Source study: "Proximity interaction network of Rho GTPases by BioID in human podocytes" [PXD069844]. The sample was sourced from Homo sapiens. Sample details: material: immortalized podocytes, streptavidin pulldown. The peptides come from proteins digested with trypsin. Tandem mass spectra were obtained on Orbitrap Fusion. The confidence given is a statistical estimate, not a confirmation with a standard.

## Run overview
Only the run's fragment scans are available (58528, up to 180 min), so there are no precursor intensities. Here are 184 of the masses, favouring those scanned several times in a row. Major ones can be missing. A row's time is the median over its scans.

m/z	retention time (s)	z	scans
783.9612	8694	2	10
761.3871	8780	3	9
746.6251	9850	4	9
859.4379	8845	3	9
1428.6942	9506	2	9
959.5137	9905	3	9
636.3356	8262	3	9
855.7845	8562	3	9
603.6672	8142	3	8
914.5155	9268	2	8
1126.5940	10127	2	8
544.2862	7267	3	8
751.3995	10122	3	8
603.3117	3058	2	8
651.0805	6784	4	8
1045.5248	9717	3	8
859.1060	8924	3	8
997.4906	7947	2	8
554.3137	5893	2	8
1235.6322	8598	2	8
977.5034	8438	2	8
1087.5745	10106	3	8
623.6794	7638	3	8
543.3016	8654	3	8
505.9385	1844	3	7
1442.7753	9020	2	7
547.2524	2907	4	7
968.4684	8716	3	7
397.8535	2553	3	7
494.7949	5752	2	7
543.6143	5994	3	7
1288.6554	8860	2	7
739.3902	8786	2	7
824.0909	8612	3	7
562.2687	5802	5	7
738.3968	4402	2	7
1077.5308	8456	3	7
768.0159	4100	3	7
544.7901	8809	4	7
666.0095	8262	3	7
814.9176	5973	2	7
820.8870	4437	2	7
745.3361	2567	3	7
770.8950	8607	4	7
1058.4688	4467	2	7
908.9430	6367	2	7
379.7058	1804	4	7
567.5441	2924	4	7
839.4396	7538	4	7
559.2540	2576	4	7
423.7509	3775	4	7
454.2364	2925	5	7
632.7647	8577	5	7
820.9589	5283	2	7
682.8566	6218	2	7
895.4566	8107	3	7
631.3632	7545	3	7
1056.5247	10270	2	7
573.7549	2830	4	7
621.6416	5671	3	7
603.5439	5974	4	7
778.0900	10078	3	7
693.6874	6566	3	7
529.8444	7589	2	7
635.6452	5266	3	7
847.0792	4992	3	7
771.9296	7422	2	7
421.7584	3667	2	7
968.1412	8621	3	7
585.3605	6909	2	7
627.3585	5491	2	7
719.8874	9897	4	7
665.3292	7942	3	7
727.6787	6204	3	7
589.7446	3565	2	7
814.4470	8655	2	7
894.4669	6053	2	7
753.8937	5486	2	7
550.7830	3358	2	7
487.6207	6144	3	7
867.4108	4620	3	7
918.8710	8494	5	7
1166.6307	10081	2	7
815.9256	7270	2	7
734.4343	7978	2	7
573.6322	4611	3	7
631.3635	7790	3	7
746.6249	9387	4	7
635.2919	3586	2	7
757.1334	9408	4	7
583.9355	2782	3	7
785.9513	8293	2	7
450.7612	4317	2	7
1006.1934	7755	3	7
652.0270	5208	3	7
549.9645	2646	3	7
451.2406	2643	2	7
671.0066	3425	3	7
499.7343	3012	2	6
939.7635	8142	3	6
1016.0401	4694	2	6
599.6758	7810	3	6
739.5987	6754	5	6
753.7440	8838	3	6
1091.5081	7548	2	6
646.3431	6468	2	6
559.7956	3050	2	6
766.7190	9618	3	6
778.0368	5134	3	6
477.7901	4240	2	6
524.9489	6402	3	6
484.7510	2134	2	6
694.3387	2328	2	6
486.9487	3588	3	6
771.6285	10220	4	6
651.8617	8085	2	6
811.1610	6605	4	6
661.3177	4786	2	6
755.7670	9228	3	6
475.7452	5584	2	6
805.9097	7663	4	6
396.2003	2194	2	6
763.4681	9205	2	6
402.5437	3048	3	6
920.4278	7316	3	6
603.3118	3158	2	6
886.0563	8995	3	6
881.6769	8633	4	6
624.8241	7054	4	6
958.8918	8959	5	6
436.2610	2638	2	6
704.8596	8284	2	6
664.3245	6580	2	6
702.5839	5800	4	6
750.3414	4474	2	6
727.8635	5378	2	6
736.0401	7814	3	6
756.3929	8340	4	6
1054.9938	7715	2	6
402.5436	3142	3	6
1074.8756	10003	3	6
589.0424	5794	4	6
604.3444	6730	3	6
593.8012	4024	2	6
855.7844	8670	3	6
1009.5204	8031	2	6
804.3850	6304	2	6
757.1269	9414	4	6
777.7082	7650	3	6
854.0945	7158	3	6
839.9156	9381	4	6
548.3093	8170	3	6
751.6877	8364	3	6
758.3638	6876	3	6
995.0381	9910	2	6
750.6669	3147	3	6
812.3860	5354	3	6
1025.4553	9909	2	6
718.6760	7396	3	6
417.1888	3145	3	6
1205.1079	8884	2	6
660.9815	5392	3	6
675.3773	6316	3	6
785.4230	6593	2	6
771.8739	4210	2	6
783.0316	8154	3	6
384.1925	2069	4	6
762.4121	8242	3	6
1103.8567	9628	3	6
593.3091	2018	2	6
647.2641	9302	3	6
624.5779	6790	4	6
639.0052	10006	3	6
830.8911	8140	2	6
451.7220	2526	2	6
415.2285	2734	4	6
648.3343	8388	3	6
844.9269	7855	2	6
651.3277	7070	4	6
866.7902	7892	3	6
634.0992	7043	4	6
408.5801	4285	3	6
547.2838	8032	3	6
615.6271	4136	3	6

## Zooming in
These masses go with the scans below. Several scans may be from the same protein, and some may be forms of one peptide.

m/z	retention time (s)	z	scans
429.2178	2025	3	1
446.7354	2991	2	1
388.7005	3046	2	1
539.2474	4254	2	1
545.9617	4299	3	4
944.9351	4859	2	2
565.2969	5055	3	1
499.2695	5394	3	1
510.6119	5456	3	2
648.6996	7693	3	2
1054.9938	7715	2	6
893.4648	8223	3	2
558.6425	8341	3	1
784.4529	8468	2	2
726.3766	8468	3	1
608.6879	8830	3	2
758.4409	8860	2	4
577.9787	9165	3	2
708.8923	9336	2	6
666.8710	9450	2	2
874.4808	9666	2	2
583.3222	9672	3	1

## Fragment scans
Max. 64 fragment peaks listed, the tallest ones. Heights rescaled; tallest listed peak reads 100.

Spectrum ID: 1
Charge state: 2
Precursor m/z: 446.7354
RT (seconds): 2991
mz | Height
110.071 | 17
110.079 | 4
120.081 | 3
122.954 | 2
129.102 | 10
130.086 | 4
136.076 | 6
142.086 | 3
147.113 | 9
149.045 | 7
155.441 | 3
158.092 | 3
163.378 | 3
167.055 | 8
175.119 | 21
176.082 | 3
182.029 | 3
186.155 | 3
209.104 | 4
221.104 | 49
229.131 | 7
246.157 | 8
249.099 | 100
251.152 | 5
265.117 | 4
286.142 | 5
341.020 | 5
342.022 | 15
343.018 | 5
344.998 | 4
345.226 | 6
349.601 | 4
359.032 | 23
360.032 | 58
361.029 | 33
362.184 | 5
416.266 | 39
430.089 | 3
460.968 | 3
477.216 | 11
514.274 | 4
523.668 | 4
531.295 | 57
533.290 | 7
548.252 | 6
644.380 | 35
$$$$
Fragment ions: [(110.071, "Imm-H"), (158.092, "y1-NH3"), (175.119, "y1"), (221.104, "a2"), (229.131, "y2-NH3"), (246.157, "y2"), (249.099, "b2"), (251.152, "int HI"), (286.142, "int DAV"), (345.226, "y3"), (362.184, "b3"), (416.266, "y4"), (477.216, "b4"), (514.274, "y5-NH3"), (531.295, "y5"), (548.252, "b5"), (644.380, "y6")]
Candidates: {"[Gln->pyro-Glu]-QHIDAVAR": "99%"}
From: ATP-dependent RNA helicase DDX24 (DDX24, Q9GZR7)

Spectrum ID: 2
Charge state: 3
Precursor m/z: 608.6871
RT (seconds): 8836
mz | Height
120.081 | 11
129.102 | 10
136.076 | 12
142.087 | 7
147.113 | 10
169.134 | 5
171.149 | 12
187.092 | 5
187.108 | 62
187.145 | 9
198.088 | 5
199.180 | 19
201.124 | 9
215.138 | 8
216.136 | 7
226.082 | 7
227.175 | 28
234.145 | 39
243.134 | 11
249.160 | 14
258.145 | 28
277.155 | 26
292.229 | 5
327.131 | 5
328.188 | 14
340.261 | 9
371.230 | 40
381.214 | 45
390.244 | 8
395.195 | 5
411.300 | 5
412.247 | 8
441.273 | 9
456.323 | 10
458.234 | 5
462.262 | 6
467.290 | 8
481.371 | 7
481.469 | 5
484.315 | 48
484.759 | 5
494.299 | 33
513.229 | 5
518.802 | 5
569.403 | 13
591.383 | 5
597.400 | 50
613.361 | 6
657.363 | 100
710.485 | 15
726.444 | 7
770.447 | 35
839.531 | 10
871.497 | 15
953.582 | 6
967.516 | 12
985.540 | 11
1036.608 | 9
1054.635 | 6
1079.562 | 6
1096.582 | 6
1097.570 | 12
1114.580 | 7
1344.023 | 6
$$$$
Fragment ions: [(120.081, "Imm-F"), (129.102, "y1-H2O"), (136.076, "Imm-Y"), (147.113, "y1"), (187.145, "int TI-CO"), (199.180, "int LI-CO"), (215.138, "int TI"), (216.136, "y2-H2O"), (227.175, "int LI"), (234.145, "y2"), (243.134, "int LE"), (249.160, "int IY-CO"), (258.145, "b2"), (277.155, "int IY"), (340.261, "int LII"), (371.230, "b3"), (381.214, "y3"), (390.244, "int IYL"), (456.323, "a4"), (467.290, "b4-NH3"), (484.315, "b4"), (484.759, "y8-NH3++"), (494.299, "y4"), (569.403, "a5"), (597.400, "b5"), (657.363, "y5"), (710.485, "b6"), (770.447, "y6"), (839.531, "b7"), (871.497, "y7"), (985.540, "y8"), (1036.608, "b9-H2O"), (1096.582, "y9-H2O"), (1114.580, "y9")]
Candidates: {"AK[Carboxymethyl]LIILENTIYLFSK": "75%"}
From: Methylcrotonoyl-CoA carboxylase subunit alpha, mitochondrial (MCCC1, Q96RQ3), if the peptide is right

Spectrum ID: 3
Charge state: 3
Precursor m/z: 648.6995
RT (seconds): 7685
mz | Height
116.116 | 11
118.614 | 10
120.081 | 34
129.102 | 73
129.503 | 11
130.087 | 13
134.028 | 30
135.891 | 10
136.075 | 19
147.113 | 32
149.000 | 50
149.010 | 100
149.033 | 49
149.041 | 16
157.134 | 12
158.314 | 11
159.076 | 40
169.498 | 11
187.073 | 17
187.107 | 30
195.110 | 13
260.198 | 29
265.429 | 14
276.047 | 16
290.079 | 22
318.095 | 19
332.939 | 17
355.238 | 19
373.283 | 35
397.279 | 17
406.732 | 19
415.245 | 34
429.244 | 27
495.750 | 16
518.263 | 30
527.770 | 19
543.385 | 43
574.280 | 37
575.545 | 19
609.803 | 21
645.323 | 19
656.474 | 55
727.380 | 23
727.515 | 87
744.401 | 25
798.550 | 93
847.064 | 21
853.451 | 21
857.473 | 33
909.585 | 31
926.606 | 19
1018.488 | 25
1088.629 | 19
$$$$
Fragment ions: [(129.102, "y1-H2O"), (130.087, "y1-NH3"), (147.113, "y1"), (260.198, "y2"), (355.238, "int ALGL"), (373.283, "y3"), (429.244, "b8++"), (543.385, "y5"), (656.474, "y6"), (727.515, "y7"), (744.401, "b7"), (798.550, "y8"), (857.473, "b8"), (909.585, "y9-NH3"), (926.606, "y9"), (1018.488, "b9")]
Candidates: {"K[Carboxymethyl]AAAKESLC[Carboxymethyl]QAALGLILK": "40%", "KAAAK[Carboxymethyl]ESLC[Carboxymethyl]QAALGLILK": "30%"}
From: Methylcrotonoyl-CoA carboxylase subunit alpha, mitochondrial (MCCC1, Q96RQ3), if the peptide is right

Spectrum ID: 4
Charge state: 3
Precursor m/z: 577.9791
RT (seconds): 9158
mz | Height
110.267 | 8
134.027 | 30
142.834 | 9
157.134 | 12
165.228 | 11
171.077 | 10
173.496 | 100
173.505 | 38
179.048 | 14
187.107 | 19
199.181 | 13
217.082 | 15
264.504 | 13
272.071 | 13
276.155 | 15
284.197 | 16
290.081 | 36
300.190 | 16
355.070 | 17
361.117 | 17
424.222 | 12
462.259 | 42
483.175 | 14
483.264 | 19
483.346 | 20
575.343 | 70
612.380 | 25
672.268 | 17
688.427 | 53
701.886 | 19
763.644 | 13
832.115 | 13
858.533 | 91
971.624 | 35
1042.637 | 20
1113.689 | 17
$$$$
Fragment ions: [(217.082, "b2"), (276.155, "y2"), (284.197, "int LGL"), (290.081, "int C[Carboxymethyl]Q"), (361.117, "int C[Carboxymethyl]QA"), (462.259, "y3"), (575.343, "y4"), (612.380, "y11-H2O++"), (672.268, "b6-H2O"), (688.427, "y5"), (701.886, "y12++"), (858.533, "y7"), (971.624, "y8"), (1042.637, "y9"), (1113.689, "y10")]
Candidates: {"ESLC[Carboxymethyl]QAALGLILK[Carboxymethyl]EK": "70%"}
From: Methylcrotonoyl-CoA carboxylase subunit alpha, mitochondrial (MCCC1, Q96RQ3), if the peptide is right

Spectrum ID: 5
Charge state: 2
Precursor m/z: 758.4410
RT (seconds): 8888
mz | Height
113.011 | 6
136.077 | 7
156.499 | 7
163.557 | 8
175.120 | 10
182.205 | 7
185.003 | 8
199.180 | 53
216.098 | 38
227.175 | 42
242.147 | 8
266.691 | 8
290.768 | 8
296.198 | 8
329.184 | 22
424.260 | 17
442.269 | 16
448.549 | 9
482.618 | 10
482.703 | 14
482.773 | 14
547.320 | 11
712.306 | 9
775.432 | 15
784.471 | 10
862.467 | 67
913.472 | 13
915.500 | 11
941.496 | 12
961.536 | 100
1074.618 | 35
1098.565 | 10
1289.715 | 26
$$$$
Fragment ions: [(175.120, "y1"), (199.180, "a2"), (216.098, "int SQ"), (227.175, "b2"), (296.198, "b3-H2O"), (329.184, "int ISQ"), (424.260, "b4-H2O"), (442.269, "b4"), (547.320, "y5"), (775.432, "y7"), (862.467, "y8"), (961.536, "y9"), (1074.618, "y10"), (1289.715, "y12")]
Candidates: {"LISQIVSS[Formyl]ITASLR": "80%", "LISQIVSSITAS[Formyl]LR": "5%"}
From: Tubulin alpha-1B chain (TUBA1B, P68363) (or a close relative)

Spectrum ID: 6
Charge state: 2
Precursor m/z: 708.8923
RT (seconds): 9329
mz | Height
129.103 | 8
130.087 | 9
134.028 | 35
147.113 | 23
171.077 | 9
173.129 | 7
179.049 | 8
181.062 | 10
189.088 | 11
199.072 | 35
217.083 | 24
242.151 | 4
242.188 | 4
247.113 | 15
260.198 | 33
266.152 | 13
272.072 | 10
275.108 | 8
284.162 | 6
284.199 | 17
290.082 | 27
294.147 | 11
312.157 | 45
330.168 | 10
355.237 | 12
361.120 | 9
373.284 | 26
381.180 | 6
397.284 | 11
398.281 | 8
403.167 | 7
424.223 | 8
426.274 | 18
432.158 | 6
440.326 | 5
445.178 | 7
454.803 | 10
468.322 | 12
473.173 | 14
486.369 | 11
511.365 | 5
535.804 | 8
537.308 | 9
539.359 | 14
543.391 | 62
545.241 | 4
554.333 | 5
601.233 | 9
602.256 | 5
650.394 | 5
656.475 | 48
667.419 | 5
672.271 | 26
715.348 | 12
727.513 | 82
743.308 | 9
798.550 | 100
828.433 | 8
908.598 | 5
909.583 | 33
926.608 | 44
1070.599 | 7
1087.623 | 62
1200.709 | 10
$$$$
Fragment ions: [(129.103, "y1-H2O"), (130.087, "y1-NH3"), (147.113, "y1"), (189.088, "a2"), (199.072, "b2-H2O"), (217.083, "b2"), (242.151, "int ALG"), (242.188, "y2-H2O"), (247.113, "int LC[Carboxymethyl]-CO"), (260.198, "y2"), (275.108, "int LC[Carboxymethyl]"), (284.199, "int LGL"), (290.082, "int C[Carboxymethyl]Q"), (312.157, "b3-H2O"), (330.168, "b3"), (355.237, "int ALGL"), (361.120, "int C[Carboxymethyl]QA"), (373.284, "y3"), (397.284, "int LGLI"), (403.167, "int LC[Carboxymethyl]Q"), (432.158, "int C[Carboxymethyl]QAA"), (473.173, "b4-H2O"), (486.369, "y4"), (535.804, "y10-NH3++"), (543.391, "y5"), (601.233, "b5-H2O"), (656.475, "y6"), (672.271, "b6-H2O"), (727.513, "y7"), (743.308, "b7-H2O"), (798.550, "y8"), (909.583, "y9-NH3"), (926.608, "y9"), (1070.599, "y10-NH3"), (1087.623, "y10"), (1200.709, "y11")]
Candidates: {"ESLC[Carboxymethyl]QAALGLILK": "99%"}
From: Methylcrotonoyl-CoA carboxylase subunit alpha, mitochondrial (MCCC1, Q96RQ3)

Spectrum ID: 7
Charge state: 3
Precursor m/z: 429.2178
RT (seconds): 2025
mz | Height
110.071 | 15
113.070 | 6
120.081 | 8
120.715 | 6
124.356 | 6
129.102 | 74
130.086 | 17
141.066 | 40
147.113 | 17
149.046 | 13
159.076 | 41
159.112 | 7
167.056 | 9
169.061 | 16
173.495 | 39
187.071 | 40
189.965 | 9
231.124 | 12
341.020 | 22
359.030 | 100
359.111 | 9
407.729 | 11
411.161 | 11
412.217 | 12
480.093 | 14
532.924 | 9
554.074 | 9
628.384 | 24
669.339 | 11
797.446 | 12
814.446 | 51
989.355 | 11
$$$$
Fragment ions: [(129.102, "y1-H2O"), (130.086, "y1-NH3"), (147.113, "y1"), (159.076, "a2"), (169.061, "b2-H2O"), (187.071, "b2"), (407.729, "y7++"), (628.384, "y5"), (814.446, "y7")]
Candidates: {"GEEGVGEERPVK": "90%"}
From: Ankyrin repeat domain-containing protein SOWAHC (SOWAHC, Q53LP3)

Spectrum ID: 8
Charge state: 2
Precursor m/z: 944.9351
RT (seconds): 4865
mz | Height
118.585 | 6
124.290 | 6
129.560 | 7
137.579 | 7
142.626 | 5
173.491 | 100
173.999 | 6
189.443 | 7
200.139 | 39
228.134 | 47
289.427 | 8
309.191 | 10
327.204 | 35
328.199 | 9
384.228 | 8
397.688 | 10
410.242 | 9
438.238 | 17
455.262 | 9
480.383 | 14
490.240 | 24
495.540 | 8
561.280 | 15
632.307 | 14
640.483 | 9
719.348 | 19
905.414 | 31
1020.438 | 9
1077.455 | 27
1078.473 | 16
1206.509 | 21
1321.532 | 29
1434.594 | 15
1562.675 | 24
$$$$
Fragment ions: [(200.139, "a2"), (228.134, "b2"), (309.191, "b3-H2O"), (327.204, "b3"), (384.228, "b4"), (438.238, "b5-NH3"), (455.262, "b5"), (490.240, "y6"), (561.280, "y7"), (632.307, "y8"), (719.348, "y9"), (905.414, "y11"), (1020.438, "y12"), (1077.455, "y13"), (1206.509, "y14"), (1321.532, "y15"), (1434.594, "y16"), (1562.675, "y18")]
Candidates: {"NLVGALDEGDGESAAGSGGGR": "99%"}
From: Ankyrin repeat domain-containing protein SOWAHC (SOWAHC, Q53LP3)

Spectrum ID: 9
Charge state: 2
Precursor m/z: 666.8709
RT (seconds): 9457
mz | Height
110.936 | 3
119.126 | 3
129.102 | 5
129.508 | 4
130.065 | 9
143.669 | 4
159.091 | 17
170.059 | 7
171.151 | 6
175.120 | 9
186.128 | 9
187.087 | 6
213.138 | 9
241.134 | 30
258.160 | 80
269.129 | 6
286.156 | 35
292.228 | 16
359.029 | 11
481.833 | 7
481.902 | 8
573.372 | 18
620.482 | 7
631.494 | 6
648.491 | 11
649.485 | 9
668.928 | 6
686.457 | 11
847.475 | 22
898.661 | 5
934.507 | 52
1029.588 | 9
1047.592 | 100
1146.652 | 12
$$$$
Fragment ions: [(159.091, "Imm-W"), (175.120, "y1"), (258.160, "a2"), (286.156, "b2"), (573.372, "y5"), (686.457, "y6"), (847.475, "y7"), (934.507, "y8"), (1029.588, "y9-H2O"), (1047.592, "y9"), (1146.652, "y10")]
Candidates: {"WVLSC[Carboxymethyl]LATLLR": "99%"}
From: RRP12-like protein (RRP12, Q5JTH9)

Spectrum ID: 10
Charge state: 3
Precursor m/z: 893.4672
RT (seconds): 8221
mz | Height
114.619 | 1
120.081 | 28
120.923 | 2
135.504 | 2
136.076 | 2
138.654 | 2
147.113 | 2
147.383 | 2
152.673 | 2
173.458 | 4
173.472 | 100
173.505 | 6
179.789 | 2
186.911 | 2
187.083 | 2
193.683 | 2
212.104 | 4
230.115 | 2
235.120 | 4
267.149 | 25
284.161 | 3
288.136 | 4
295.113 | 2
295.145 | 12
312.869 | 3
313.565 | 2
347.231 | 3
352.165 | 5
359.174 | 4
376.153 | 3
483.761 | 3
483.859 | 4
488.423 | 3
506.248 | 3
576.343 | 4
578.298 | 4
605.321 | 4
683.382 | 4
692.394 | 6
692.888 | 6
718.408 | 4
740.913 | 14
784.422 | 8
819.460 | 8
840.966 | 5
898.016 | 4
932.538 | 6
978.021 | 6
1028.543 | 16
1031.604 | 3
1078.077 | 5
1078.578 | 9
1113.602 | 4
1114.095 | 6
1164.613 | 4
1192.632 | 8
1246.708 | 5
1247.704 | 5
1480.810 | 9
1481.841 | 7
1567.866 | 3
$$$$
Fragment ions: [(120.081, "Imm-F"), (147.113, "y1"), (212.104, "int TQ-H2O"), (230.115, "int TQ"), (235.120, "int PH"), (267.149, "a2"), (295.145, "b2"), (347.231, "y3"), (352.165, "b3"), (376.153, "int TC[Carboxymethyl]L"), (506.248, "b5-H2O"), (576.343, "y5"), (683.382, "y13-H2O++"), (692.394, "y13++"), (718.408, "y7"), (740.913, "y14++"), (784.422, "y15++"), (819.460, "y8"), (840.966, "y16++"), (932.538, "y9"), (978.021, "y18++"), (1028.543, "y19++"), (1031.604, "y10"), (1078.077, "y20++"), (1078.578, "y20++ M+1"), (1113.602, "y21++"), (1114.095, "y21++ M+1"), (1192.632, "y23++"), (1246.708, "y12"), (1247.704, "y12 M+1"), (1480.810, "y14"), (1567.866, "y15")]
Candidates: {"FFGTAVTC[Carboxymethyl]LLSPHSQVLTAATQSLK": "99%"}
From: RRP12-like protein (RRP12, Q5JTH9)

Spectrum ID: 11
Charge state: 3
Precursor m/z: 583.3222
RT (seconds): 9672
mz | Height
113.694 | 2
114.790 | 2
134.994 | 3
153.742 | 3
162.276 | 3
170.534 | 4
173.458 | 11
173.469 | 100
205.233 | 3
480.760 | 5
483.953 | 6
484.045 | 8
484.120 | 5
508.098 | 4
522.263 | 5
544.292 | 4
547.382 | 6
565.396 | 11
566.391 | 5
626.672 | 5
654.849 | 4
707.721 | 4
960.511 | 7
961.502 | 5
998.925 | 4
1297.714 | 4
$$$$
Fragment ions: [(480.760, "y8++"), (522.263, "y4"), (960.511, "y8")]
Candidates: {"EFITALIPEVILC[Carboxymethyl]TK": "60%"}
From: RRP12-like protein (RRP12, Q5JTH9), if the peptide is right

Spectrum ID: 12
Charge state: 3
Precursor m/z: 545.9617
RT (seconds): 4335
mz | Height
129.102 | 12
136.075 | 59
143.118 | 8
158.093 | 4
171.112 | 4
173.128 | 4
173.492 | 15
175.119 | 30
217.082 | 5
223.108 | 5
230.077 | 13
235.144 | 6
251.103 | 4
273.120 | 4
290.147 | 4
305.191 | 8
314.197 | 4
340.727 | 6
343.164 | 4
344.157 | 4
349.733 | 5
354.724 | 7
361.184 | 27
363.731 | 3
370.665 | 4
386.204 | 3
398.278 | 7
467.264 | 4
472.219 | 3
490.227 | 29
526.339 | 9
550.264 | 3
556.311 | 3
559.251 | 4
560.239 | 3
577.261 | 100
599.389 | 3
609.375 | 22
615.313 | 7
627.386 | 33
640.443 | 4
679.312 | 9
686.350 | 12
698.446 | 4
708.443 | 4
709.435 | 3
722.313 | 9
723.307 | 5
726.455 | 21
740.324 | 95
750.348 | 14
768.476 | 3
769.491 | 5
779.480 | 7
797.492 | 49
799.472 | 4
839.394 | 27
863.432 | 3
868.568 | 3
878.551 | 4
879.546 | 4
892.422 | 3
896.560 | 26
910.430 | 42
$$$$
Fragment ions: [(136.075, "Imm-Y"), (143.118, "int LG-CO"), (158.093, "y1-NH3"), (171.112, "int LG"), (175.119, "y1"), (217.082, "int SE"), (223.108, "int YS-CO"), (251.103, "int YS"), (273.120, "y2-NH3"), (290.147, "y2"), (305.191, "b6-H2O++"), (314.197, "b6++"), (344.157, "y3-NH3"), (354.724, "b7-H2O++"), (361.184, "y3"), (363.731, "b7++"), (370.665, "y6++"), (386.204, "int GVQT"), (398.278, "b4"), (472.219, "y4-H2O"), (490.227, "y4"), (526.339, "b5"), (559.251, "y5-H2O"), (560.239, "y5-NH3"), (577.261, "y5"), (599.389, "a6"), (609.375, "b6-H2O"), (627.386, "b6"), (708.443, "b7-H2O"), (722.313, "y6-H2O"), (726.455, "b7"), (740.324, "y6"), (769.491, "a8"), (779.480, "b8-H2O"), (797.492, "b8"), (839.394, "y7"), (868.568, "a9"), (878.551, "b9-H2O"), (892.422, "y8-H2O"), (896.560, "b9"), (910.430, "y8")]
Candidates: {"KLGVQTVAVYSEADR": "99%"}
From: Methylcrotonoyl-CoA carboxylase subunit alpha, mitochondrial (MCCC1, Q96RQ3)
Likely co-fragmented peptide: DNLAEDIM[Oxidation]R (2+), giving b2 230.077, b3 343.164, y4 550.264, y5 679.312, y6 750.348, y7 863.432

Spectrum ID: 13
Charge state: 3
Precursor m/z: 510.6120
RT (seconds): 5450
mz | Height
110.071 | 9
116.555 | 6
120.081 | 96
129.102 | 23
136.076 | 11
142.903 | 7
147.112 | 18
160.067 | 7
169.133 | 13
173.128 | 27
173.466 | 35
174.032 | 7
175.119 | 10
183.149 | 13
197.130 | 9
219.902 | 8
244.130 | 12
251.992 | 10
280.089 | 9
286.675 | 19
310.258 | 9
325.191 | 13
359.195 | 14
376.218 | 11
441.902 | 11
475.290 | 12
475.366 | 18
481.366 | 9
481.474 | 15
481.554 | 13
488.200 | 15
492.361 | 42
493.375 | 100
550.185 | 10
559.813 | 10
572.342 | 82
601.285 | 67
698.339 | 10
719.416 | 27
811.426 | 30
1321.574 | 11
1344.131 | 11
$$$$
Fragment ions: [(120.081, "Imm-F"), (129.102, "y1-H2O"), (147.112, "y1"), (169.133, "int PV-CO"), (197.130, "int PV"), (244.130, "b2"), (286.675, "y5++"), (325.191, "int PVQ"), (359.195, "y3-NH3"), (376.218, "y3"), (475.290, "y4"), (488.200, "b4"), (572.342, "y5"), (601.285, "b5"), (698.339, "b6"), (719.416, "y6"), (811.426, "b7")]
Candidates: {"KDEDIPLFPVQTK": "99%"}
From: ATP-dependent RNA helicase DDX24 (DDX24, Q9GZR7)

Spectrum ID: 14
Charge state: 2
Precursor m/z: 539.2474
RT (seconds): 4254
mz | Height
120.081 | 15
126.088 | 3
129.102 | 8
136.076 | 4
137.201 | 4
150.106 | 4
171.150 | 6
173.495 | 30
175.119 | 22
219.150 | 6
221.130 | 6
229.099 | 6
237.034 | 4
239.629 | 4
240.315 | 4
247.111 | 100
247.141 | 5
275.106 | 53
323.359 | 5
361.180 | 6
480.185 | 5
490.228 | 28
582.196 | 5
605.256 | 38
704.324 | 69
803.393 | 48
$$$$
Fragment ions: [(175.119, "y1"), (247.111, "a2"), (275.106, "b2"), (361.180, "y3"), (490.228, "y4"), (605.256, "y5"), (704.324, "y6"), (803.393, "y7")]
Candidates: {"C[Carboxymethyl]LVVDEADR": "99%"}
From: ATP-dependent RNA helicase DDX24 (DDX24, Q9GZR7)

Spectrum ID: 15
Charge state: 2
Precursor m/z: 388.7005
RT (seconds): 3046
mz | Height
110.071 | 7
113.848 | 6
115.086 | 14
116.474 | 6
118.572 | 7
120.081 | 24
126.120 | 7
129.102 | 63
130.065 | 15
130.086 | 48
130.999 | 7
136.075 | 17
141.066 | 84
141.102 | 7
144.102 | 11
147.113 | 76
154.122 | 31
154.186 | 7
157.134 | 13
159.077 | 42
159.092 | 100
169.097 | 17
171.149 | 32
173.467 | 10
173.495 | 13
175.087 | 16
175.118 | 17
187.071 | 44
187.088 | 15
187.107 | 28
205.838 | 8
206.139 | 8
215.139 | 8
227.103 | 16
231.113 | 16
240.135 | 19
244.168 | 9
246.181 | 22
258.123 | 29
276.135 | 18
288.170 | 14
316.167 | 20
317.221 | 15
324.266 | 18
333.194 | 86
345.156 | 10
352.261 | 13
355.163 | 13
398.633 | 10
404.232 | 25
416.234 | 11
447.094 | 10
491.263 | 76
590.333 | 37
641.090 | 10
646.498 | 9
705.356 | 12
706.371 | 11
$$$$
Fragment ions: [(129.102, "y1-H2O"), (130.086, "y1-NH3"), (147.113, "y1"), (159.077, "a2"), (159.092, "Imm-W"), (169.097, "int VS-H2O"), (187.071, "b2"), (187.107, "int VS"), (258.123, "int AW"), (316.167, "y2-NH3"), (333.194, "y2"), (345.156, "int SAW"), (355.163, "b4-H2O"), (404.232, "y3"), (491.263, "y4"), (590.333, "y5"), (705.356, "y6")]
Candidates: {"ADVSAWK": "99%"}
From: ATP-dependent RNA helicase DDX24 (DDX24, Q9GZR7)

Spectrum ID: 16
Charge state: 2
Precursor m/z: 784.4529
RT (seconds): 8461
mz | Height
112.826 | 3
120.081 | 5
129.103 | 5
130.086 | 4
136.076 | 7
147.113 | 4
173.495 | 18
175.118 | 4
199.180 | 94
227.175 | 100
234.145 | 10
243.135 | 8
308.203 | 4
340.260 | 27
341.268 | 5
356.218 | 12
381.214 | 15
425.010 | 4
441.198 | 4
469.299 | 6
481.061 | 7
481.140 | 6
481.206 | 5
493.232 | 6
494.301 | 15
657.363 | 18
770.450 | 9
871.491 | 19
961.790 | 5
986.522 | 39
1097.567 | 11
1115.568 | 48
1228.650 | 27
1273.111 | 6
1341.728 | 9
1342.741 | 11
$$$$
Fragment ions: [(120.081, "Imm-F"), (129.103, "y1-H2O"), (130.086, "y1-NH3"), (136.076, "Imm-Y"), (147.113, "y1"), (199.180, "a2"), (227.175, "b2"), (234.145, "y2"), (243.135, "int LE"), (340.260, "b3"), (356.218, "int ILE"), (381.214, "y3"), (493.232, "int N[Deamidated]TIY"), (494.301, "y4"), (657.363, "y5"), (770.450, "y6"), (871.491, "y7"), (986.522, "y8"), (1097.567, "y9-H2O"), (1115.568, "y9"), (1228.650, "y10"), (1341.728, "y11"), (1342.741, "y11 M+1")]
Candidates: {"LIILEN[Deamidated]TIYLFSK": "99%"}
From: Methylcrotonoyl-CoA carboxylase subunit alpha, mitochondrial (MCCC1, Q96RQ3)

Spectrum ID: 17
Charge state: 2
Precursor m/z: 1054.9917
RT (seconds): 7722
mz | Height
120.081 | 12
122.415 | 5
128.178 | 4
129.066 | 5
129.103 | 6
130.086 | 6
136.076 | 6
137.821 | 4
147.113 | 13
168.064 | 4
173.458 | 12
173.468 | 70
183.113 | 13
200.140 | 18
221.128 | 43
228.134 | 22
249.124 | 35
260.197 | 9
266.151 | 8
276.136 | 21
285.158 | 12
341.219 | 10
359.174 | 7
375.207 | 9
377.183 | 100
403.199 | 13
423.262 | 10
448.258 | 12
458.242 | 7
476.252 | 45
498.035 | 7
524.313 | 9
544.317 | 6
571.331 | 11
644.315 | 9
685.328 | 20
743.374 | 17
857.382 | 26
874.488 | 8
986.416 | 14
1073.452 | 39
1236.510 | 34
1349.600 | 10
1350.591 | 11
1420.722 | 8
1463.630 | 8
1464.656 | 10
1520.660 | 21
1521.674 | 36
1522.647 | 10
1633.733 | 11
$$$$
Fragment ions: [(120.081, "Imm-F"), (129.103, "y1-H2O"), (130.086, "y1-NH3"), (136.076, "Imm-Y"), (147.113, "y1"), (200.140, "int QV-CO"), (221.128, "a2"), (228.134, "int QV"), (249.124, "b2"), (260.197, "y2"), (276.136, "int FQ"), (285.158, "int LGN"), (341.219, "int QVL"), (359.174, "b3-H2O"), (375.207, "int FQV"), (377.183, "b3"), (423.262, "y3"), (448.258, "a4"), (458.242, "b4-H2O"), (476.252, "b4"), (524.313, "y4"), (571.331, "b5-H2O"), (685.328, "y5"), (743.374, "b7-NH3"), (857.382, "y7"), (986.416, "y8"), (1073.452, "y9"), (1236.510, "y10"), (1349.600, "y11"), (1463.630, "y12"), (1520.660, "y13"), (1521.674, "y13 M+1"), (1633.733, "y14")]
Candidates: {"TFQVLGNLYSEGDC[Carboxymethyl]TYLK": "99%"}
From: Methylcrotonoyl-CoA carboxylase subunit alpha, mitochondrial (MCCC1, Q96RQ3)

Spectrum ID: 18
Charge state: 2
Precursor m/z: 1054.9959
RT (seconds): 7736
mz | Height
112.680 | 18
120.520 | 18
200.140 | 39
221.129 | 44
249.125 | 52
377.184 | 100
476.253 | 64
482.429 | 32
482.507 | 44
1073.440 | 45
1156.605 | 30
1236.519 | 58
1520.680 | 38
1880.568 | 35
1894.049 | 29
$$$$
The same precursor as scan 17 and at about the same time. Shared peaks include scan 17's b2, b3, b4, y9, y10 and y13.
Fragment ions: [(221.129, "a2"), (249.125, "b2"), (377.184, "b3"), (476.253, "b4"), (1073.440, "y9"), (1236.519, "y10"), (1520.680, "y13")]
Candidates: {"TFQVLGNLYSEGDC[Carboxymethyl]TYLK": "90%"}
From: Methylcrotonoyl-CoA carboxylase subunit alpha, mitochondrial (MCCC1, Q96RQ3)

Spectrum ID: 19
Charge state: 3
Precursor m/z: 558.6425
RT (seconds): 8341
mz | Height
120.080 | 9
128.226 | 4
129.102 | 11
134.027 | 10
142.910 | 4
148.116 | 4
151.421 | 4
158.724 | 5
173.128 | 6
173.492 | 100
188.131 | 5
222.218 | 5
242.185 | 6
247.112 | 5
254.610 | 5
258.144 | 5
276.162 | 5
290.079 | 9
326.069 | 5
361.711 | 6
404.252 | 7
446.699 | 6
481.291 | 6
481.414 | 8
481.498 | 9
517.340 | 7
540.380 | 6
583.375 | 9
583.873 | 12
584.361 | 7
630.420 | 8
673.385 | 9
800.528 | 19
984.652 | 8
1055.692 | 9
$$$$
Compared with scan 6, this peptide measures about 257.14 Da heavier. Moved by the same mass: scan 6's y1 to 404.252 (y3 here), y2 to 517.340 (y4 here), y3 to 630.420 (y5 here), y5 to 800.528 (y7 here), y7 to 984.652 (y9 here).
Fragment ions: [(129.102, "y1-H2O"), (258.144, "y2-H2O"), (276.162, "y2"), (404.252, "y3"), (517.340, "y4"), (583.375, "y11-H2O++"), (583.873, "y11-NH3++"), (630.420, "y5"), (800.528, "y7"), (984.652, "y9"), (1055.692, "y10")]
Candidates: {"ESLC[Carboxymethyl]QAALGLILKEK": "90%"}
From: Methylcrotonoyl-CoA carboxylase subunit alpha, mitochondrial (MCCC1, Q96RQ3)

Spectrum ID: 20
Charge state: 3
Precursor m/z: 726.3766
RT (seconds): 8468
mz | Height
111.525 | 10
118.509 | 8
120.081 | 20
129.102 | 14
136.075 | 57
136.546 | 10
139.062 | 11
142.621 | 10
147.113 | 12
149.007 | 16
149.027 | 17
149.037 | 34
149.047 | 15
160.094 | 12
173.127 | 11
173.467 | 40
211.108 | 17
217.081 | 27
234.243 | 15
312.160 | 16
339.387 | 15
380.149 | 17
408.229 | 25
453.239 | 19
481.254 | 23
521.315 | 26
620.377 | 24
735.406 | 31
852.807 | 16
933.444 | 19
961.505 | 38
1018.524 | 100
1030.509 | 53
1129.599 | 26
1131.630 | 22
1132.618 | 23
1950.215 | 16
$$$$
Fragment ions: [(120.081, "Imm-F"), (129.102, "y1-H2O"), (147.113, "y1"), (408.229, "y3"), (481.254, "y8++"), (521.315, "y4"), (620.377, "y5"), (735.406, "y6"), (933.444, "b9"), (961.505, "y8"), (1018.524, "y9")]
Candidates: {"ATNEGLSLM[Oxidation]LIGPEDVINFK": "90%"}
From: ATP-dependent RNA helicase DDX24 (DDX24, Q9GZR7)

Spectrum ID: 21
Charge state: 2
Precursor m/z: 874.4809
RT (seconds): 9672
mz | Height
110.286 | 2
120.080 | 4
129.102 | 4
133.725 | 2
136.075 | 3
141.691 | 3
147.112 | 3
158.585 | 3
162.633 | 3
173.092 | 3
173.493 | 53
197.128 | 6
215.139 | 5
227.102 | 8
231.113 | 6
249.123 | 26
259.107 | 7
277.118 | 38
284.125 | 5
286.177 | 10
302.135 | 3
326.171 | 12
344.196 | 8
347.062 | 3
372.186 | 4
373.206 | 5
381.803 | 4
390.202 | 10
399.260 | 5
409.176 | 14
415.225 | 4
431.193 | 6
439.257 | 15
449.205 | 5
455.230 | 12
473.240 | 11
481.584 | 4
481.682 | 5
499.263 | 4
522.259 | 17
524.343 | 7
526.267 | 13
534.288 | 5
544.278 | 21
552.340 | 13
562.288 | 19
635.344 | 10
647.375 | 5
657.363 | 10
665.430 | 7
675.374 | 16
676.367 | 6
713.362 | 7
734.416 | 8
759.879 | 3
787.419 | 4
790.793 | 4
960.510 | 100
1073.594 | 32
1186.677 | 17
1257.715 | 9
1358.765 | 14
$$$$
Fragment ions: [(120.080, "Imm-F"), (129.102, "y1-H2O"), (147.112, "y1"), (173.092, "int TA"), (197.128, "int IT-H2O"), (215.139, "int IT"), (227.102, "int PE"), (249.123, "a2"), (259.107, "b2-H2O"), (277.118, "b2"), (286.177, "int ITA"), (326.171, "int PEV"), (390.202, "b3"), (399.260, "int ITAL"), (409.176, "y3"), (439.257, "int IPEV"), (473.240, "b4-H2O"), (522.259, "y4"), (544.278, "b5-H2O"), (552.340, "int PEVIL"), (562.288, "b5"), (635.344, "y5"), (647.375, "a6"), (657.363, "b6-H2O"), (675.374, "b6"), (734.416, "y6"), (960.510, "y8"), (1073.594, "y9"), (1186.677, "y10"), (1257.715, "y11"), (1358.765, "y12")]
Candidates: {"EFITALIPEVILC[Carboxymethyl]TK": "99%"}
From: RRP12-like protein (RRP12, Q5JTH9)

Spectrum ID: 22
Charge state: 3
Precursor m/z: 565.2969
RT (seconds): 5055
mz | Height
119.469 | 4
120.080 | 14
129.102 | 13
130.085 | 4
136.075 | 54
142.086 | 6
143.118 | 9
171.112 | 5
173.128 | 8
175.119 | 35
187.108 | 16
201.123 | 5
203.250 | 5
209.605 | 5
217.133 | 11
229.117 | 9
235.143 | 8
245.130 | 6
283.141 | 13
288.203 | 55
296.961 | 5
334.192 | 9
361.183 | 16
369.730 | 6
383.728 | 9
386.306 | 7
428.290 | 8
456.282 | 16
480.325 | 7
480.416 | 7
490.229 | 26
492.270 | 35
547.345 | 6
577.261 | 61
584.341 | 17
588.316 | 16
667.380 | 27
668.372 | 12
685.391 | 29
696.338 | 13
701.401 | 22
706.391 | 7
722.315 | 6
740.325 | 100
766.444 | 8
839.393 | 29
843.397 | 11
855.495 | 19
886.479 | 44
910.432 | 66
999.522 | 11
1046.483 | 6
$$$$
Compared with scan 12, the neutral mass is about 58.01 Da heavier. Recurring here: scan 12's y1, y3, y4, y5, y6, y7 and y8. Moved by the same mass: scan 12's b4 to 456.282, b5 to 584.341, b6 to 685.391, b8 to 855.495.
Fragment ions: [(136.075, "Imm-Y"), (142.086, "b2-NH3++"), (143.118, "int LG-CO"), (171.112, "int LG"), (173.128, "int TV-CO"), (175.119, "y1"), (201.123, "int TV"), (334.192, "b6-H2O++"), (361.183, "y3"), (383.728, "b7-H2O++"), (428.290, "a4"), (456.282, "b4"), (490.229, "y4"), (577.261, "y5"), (584.341, "b5"), (667.380, "b6-H2O"), (668.372, "b6-NH3"), (685.391, "b6"), (722.315, "y6-H2O"), (740.325, "y6"), (766.444, "b7-H2O"), (839.393, "y7"), (855.495, "b8"), (910.432, "y8")]
Candidates: {"K[Carboxymethyl]LGVQTVAVYSEADR": "70%"}
From: Methylcrotonoyl-CoA carboxylase subunit alpha, mitochondrial (MCCC1, Q96RQ3), if the peptide is right

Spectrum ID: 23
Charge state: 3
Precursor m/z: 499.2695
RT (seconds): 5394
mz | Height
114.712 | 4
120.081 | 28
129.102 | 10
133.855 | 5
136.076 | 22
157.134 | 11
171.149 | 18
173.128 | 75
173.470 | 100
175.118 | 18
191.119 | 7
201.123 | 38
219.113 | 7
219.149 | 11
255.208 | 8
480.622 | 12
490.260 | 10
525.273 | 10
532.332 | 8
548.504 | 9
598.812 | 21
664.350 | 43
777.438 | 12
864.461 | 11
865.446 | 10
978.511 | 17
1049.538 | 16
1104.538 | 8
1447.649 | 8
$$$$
Fragment ions: [(120.081, "Imm-F"), (173.128, "a2"), (175.118, "y1"), (191.119, "int FA-CO"), (201.123, "b2"), (219.113, "int FA"), (525.273, "y9++"), (598.812, "y10++"), (664.350, "y5"), (777.438, "y6"), (864.461, "y7"), (978.511, "y8"), (1049.538, "y9")]
Candidates: {"SLVFANSISC[Carboxymethyl]IKR": "99%"}
From: ATP-dependent RNA helicase DDX24 (DDX24, Q9GZR7)

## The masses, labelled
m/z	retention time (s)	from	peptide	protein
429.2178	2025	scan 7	GEEGVGEERPVK	SOWAHC
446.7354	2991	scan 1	[Gln->pyro-Glu]-QHIDAVAR	DDX24
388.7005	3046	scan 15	ADVSAWK	DDX24
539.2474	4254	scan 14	C[Carboxymethyl]LVVDEADR	DDX24
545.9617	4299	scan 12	KLGVQTVAVYSEADR	MCCC1
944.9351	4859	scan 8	NLVGALDEGDGESAAGSGGGR	SOWAHC
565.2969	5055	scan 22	K[Carboxymethyl]LGVQTVAVYSEADR (uncertain)	MCCC1, if the peptide is right
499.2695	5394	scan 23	SLVFANSISC[Carboxymethyl]IKR	DDX24
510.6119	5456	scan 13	KDEDIPLFPVQTK	DDX24
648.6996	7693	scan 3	K[Carboxymethyl]AAAKESLC[Carboxymethyl]QAALGLILK (only a guess)	MCCC1, if the peptide is right
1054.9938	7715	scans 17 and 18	TFQVLGNLYSEGDC[Carboxymethyl]TYLK	MCCC1
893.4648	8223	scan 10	FFGTAVTC[Carboxymethyl]LLSPHSQVLTAATQSLK	RRP12
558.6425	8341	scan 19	ESLC[Carboxymethyl]QAALGLILKEK	MCCC1
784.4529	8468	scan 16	LIILEN[Deamidated]TIYLFSK	MCCC1
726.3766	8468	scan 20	ATNEGLSLM[Oxidation]LIGPEDVINFK	DDX24
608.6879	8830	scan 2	AK[Carboxymethyl]LIILENTIYLFSK (uncertain)	MCCC1, if the peptide is right
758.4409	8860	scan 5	LISQIVSS[Formyl]ITASLR (site uncertain)	TUBA1B (or a close relative)
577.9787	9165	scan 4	ESLC[Carboxymethyl]QAALGLILK[Carboxymethyl]EK (uncertain)	MCCC1, if the peptide is right
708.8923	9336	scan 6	ESLC[Carboxymethyl]QAALGLILK	MCCC1
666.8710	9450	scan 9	WVLSC[Carboxymethyl]LATLLR	RRP12
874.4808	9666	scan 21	EFITALIPEVILC[Carboxymethyl]TK	RRP12
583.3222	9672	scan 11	EFITALIPEVILC[Carboxymethyl]TK (uncertain)	RRP12, if the peptide is right

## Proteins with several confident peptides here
- Scans 1, 13, 14, 15, 20 and 23: 6 peptides of ATP-dependent RNA helicase DDX24 (DDX24, Q9GZR7). These scans cover residues 189-195, 405-412, 467-475, 590-602, 681-700 and 708-720 of its 859 residues.
- Scans 6, 12, 16, 17, 18 and 19: 5 peptides of Methylcrotonoyl-CoA carboxylase subunit alpha, mitochondrial (MCCC1, Q96RQ3). These scans cover residues 70-84, 506-520, 582-599 and 611-623 of its 725 residues. Scans 2, 3, 4 and 22 may belong here too.
- Scans 7 and 8: 2 peptides of Ankyrin repeat domain-containing protein SOWAHC (SOWAHC, Q53LP3). These scans cover residues 392-412 and 499-510 of its 525 residues.
- Scans 9, 10 and 21: 3 peptides of RRP12-like protein (RRP12, Q5JTH9). These scans cover residues 212-222, 416-440 and 853-867 of its 1297 residues. Scan 11 may belong here too.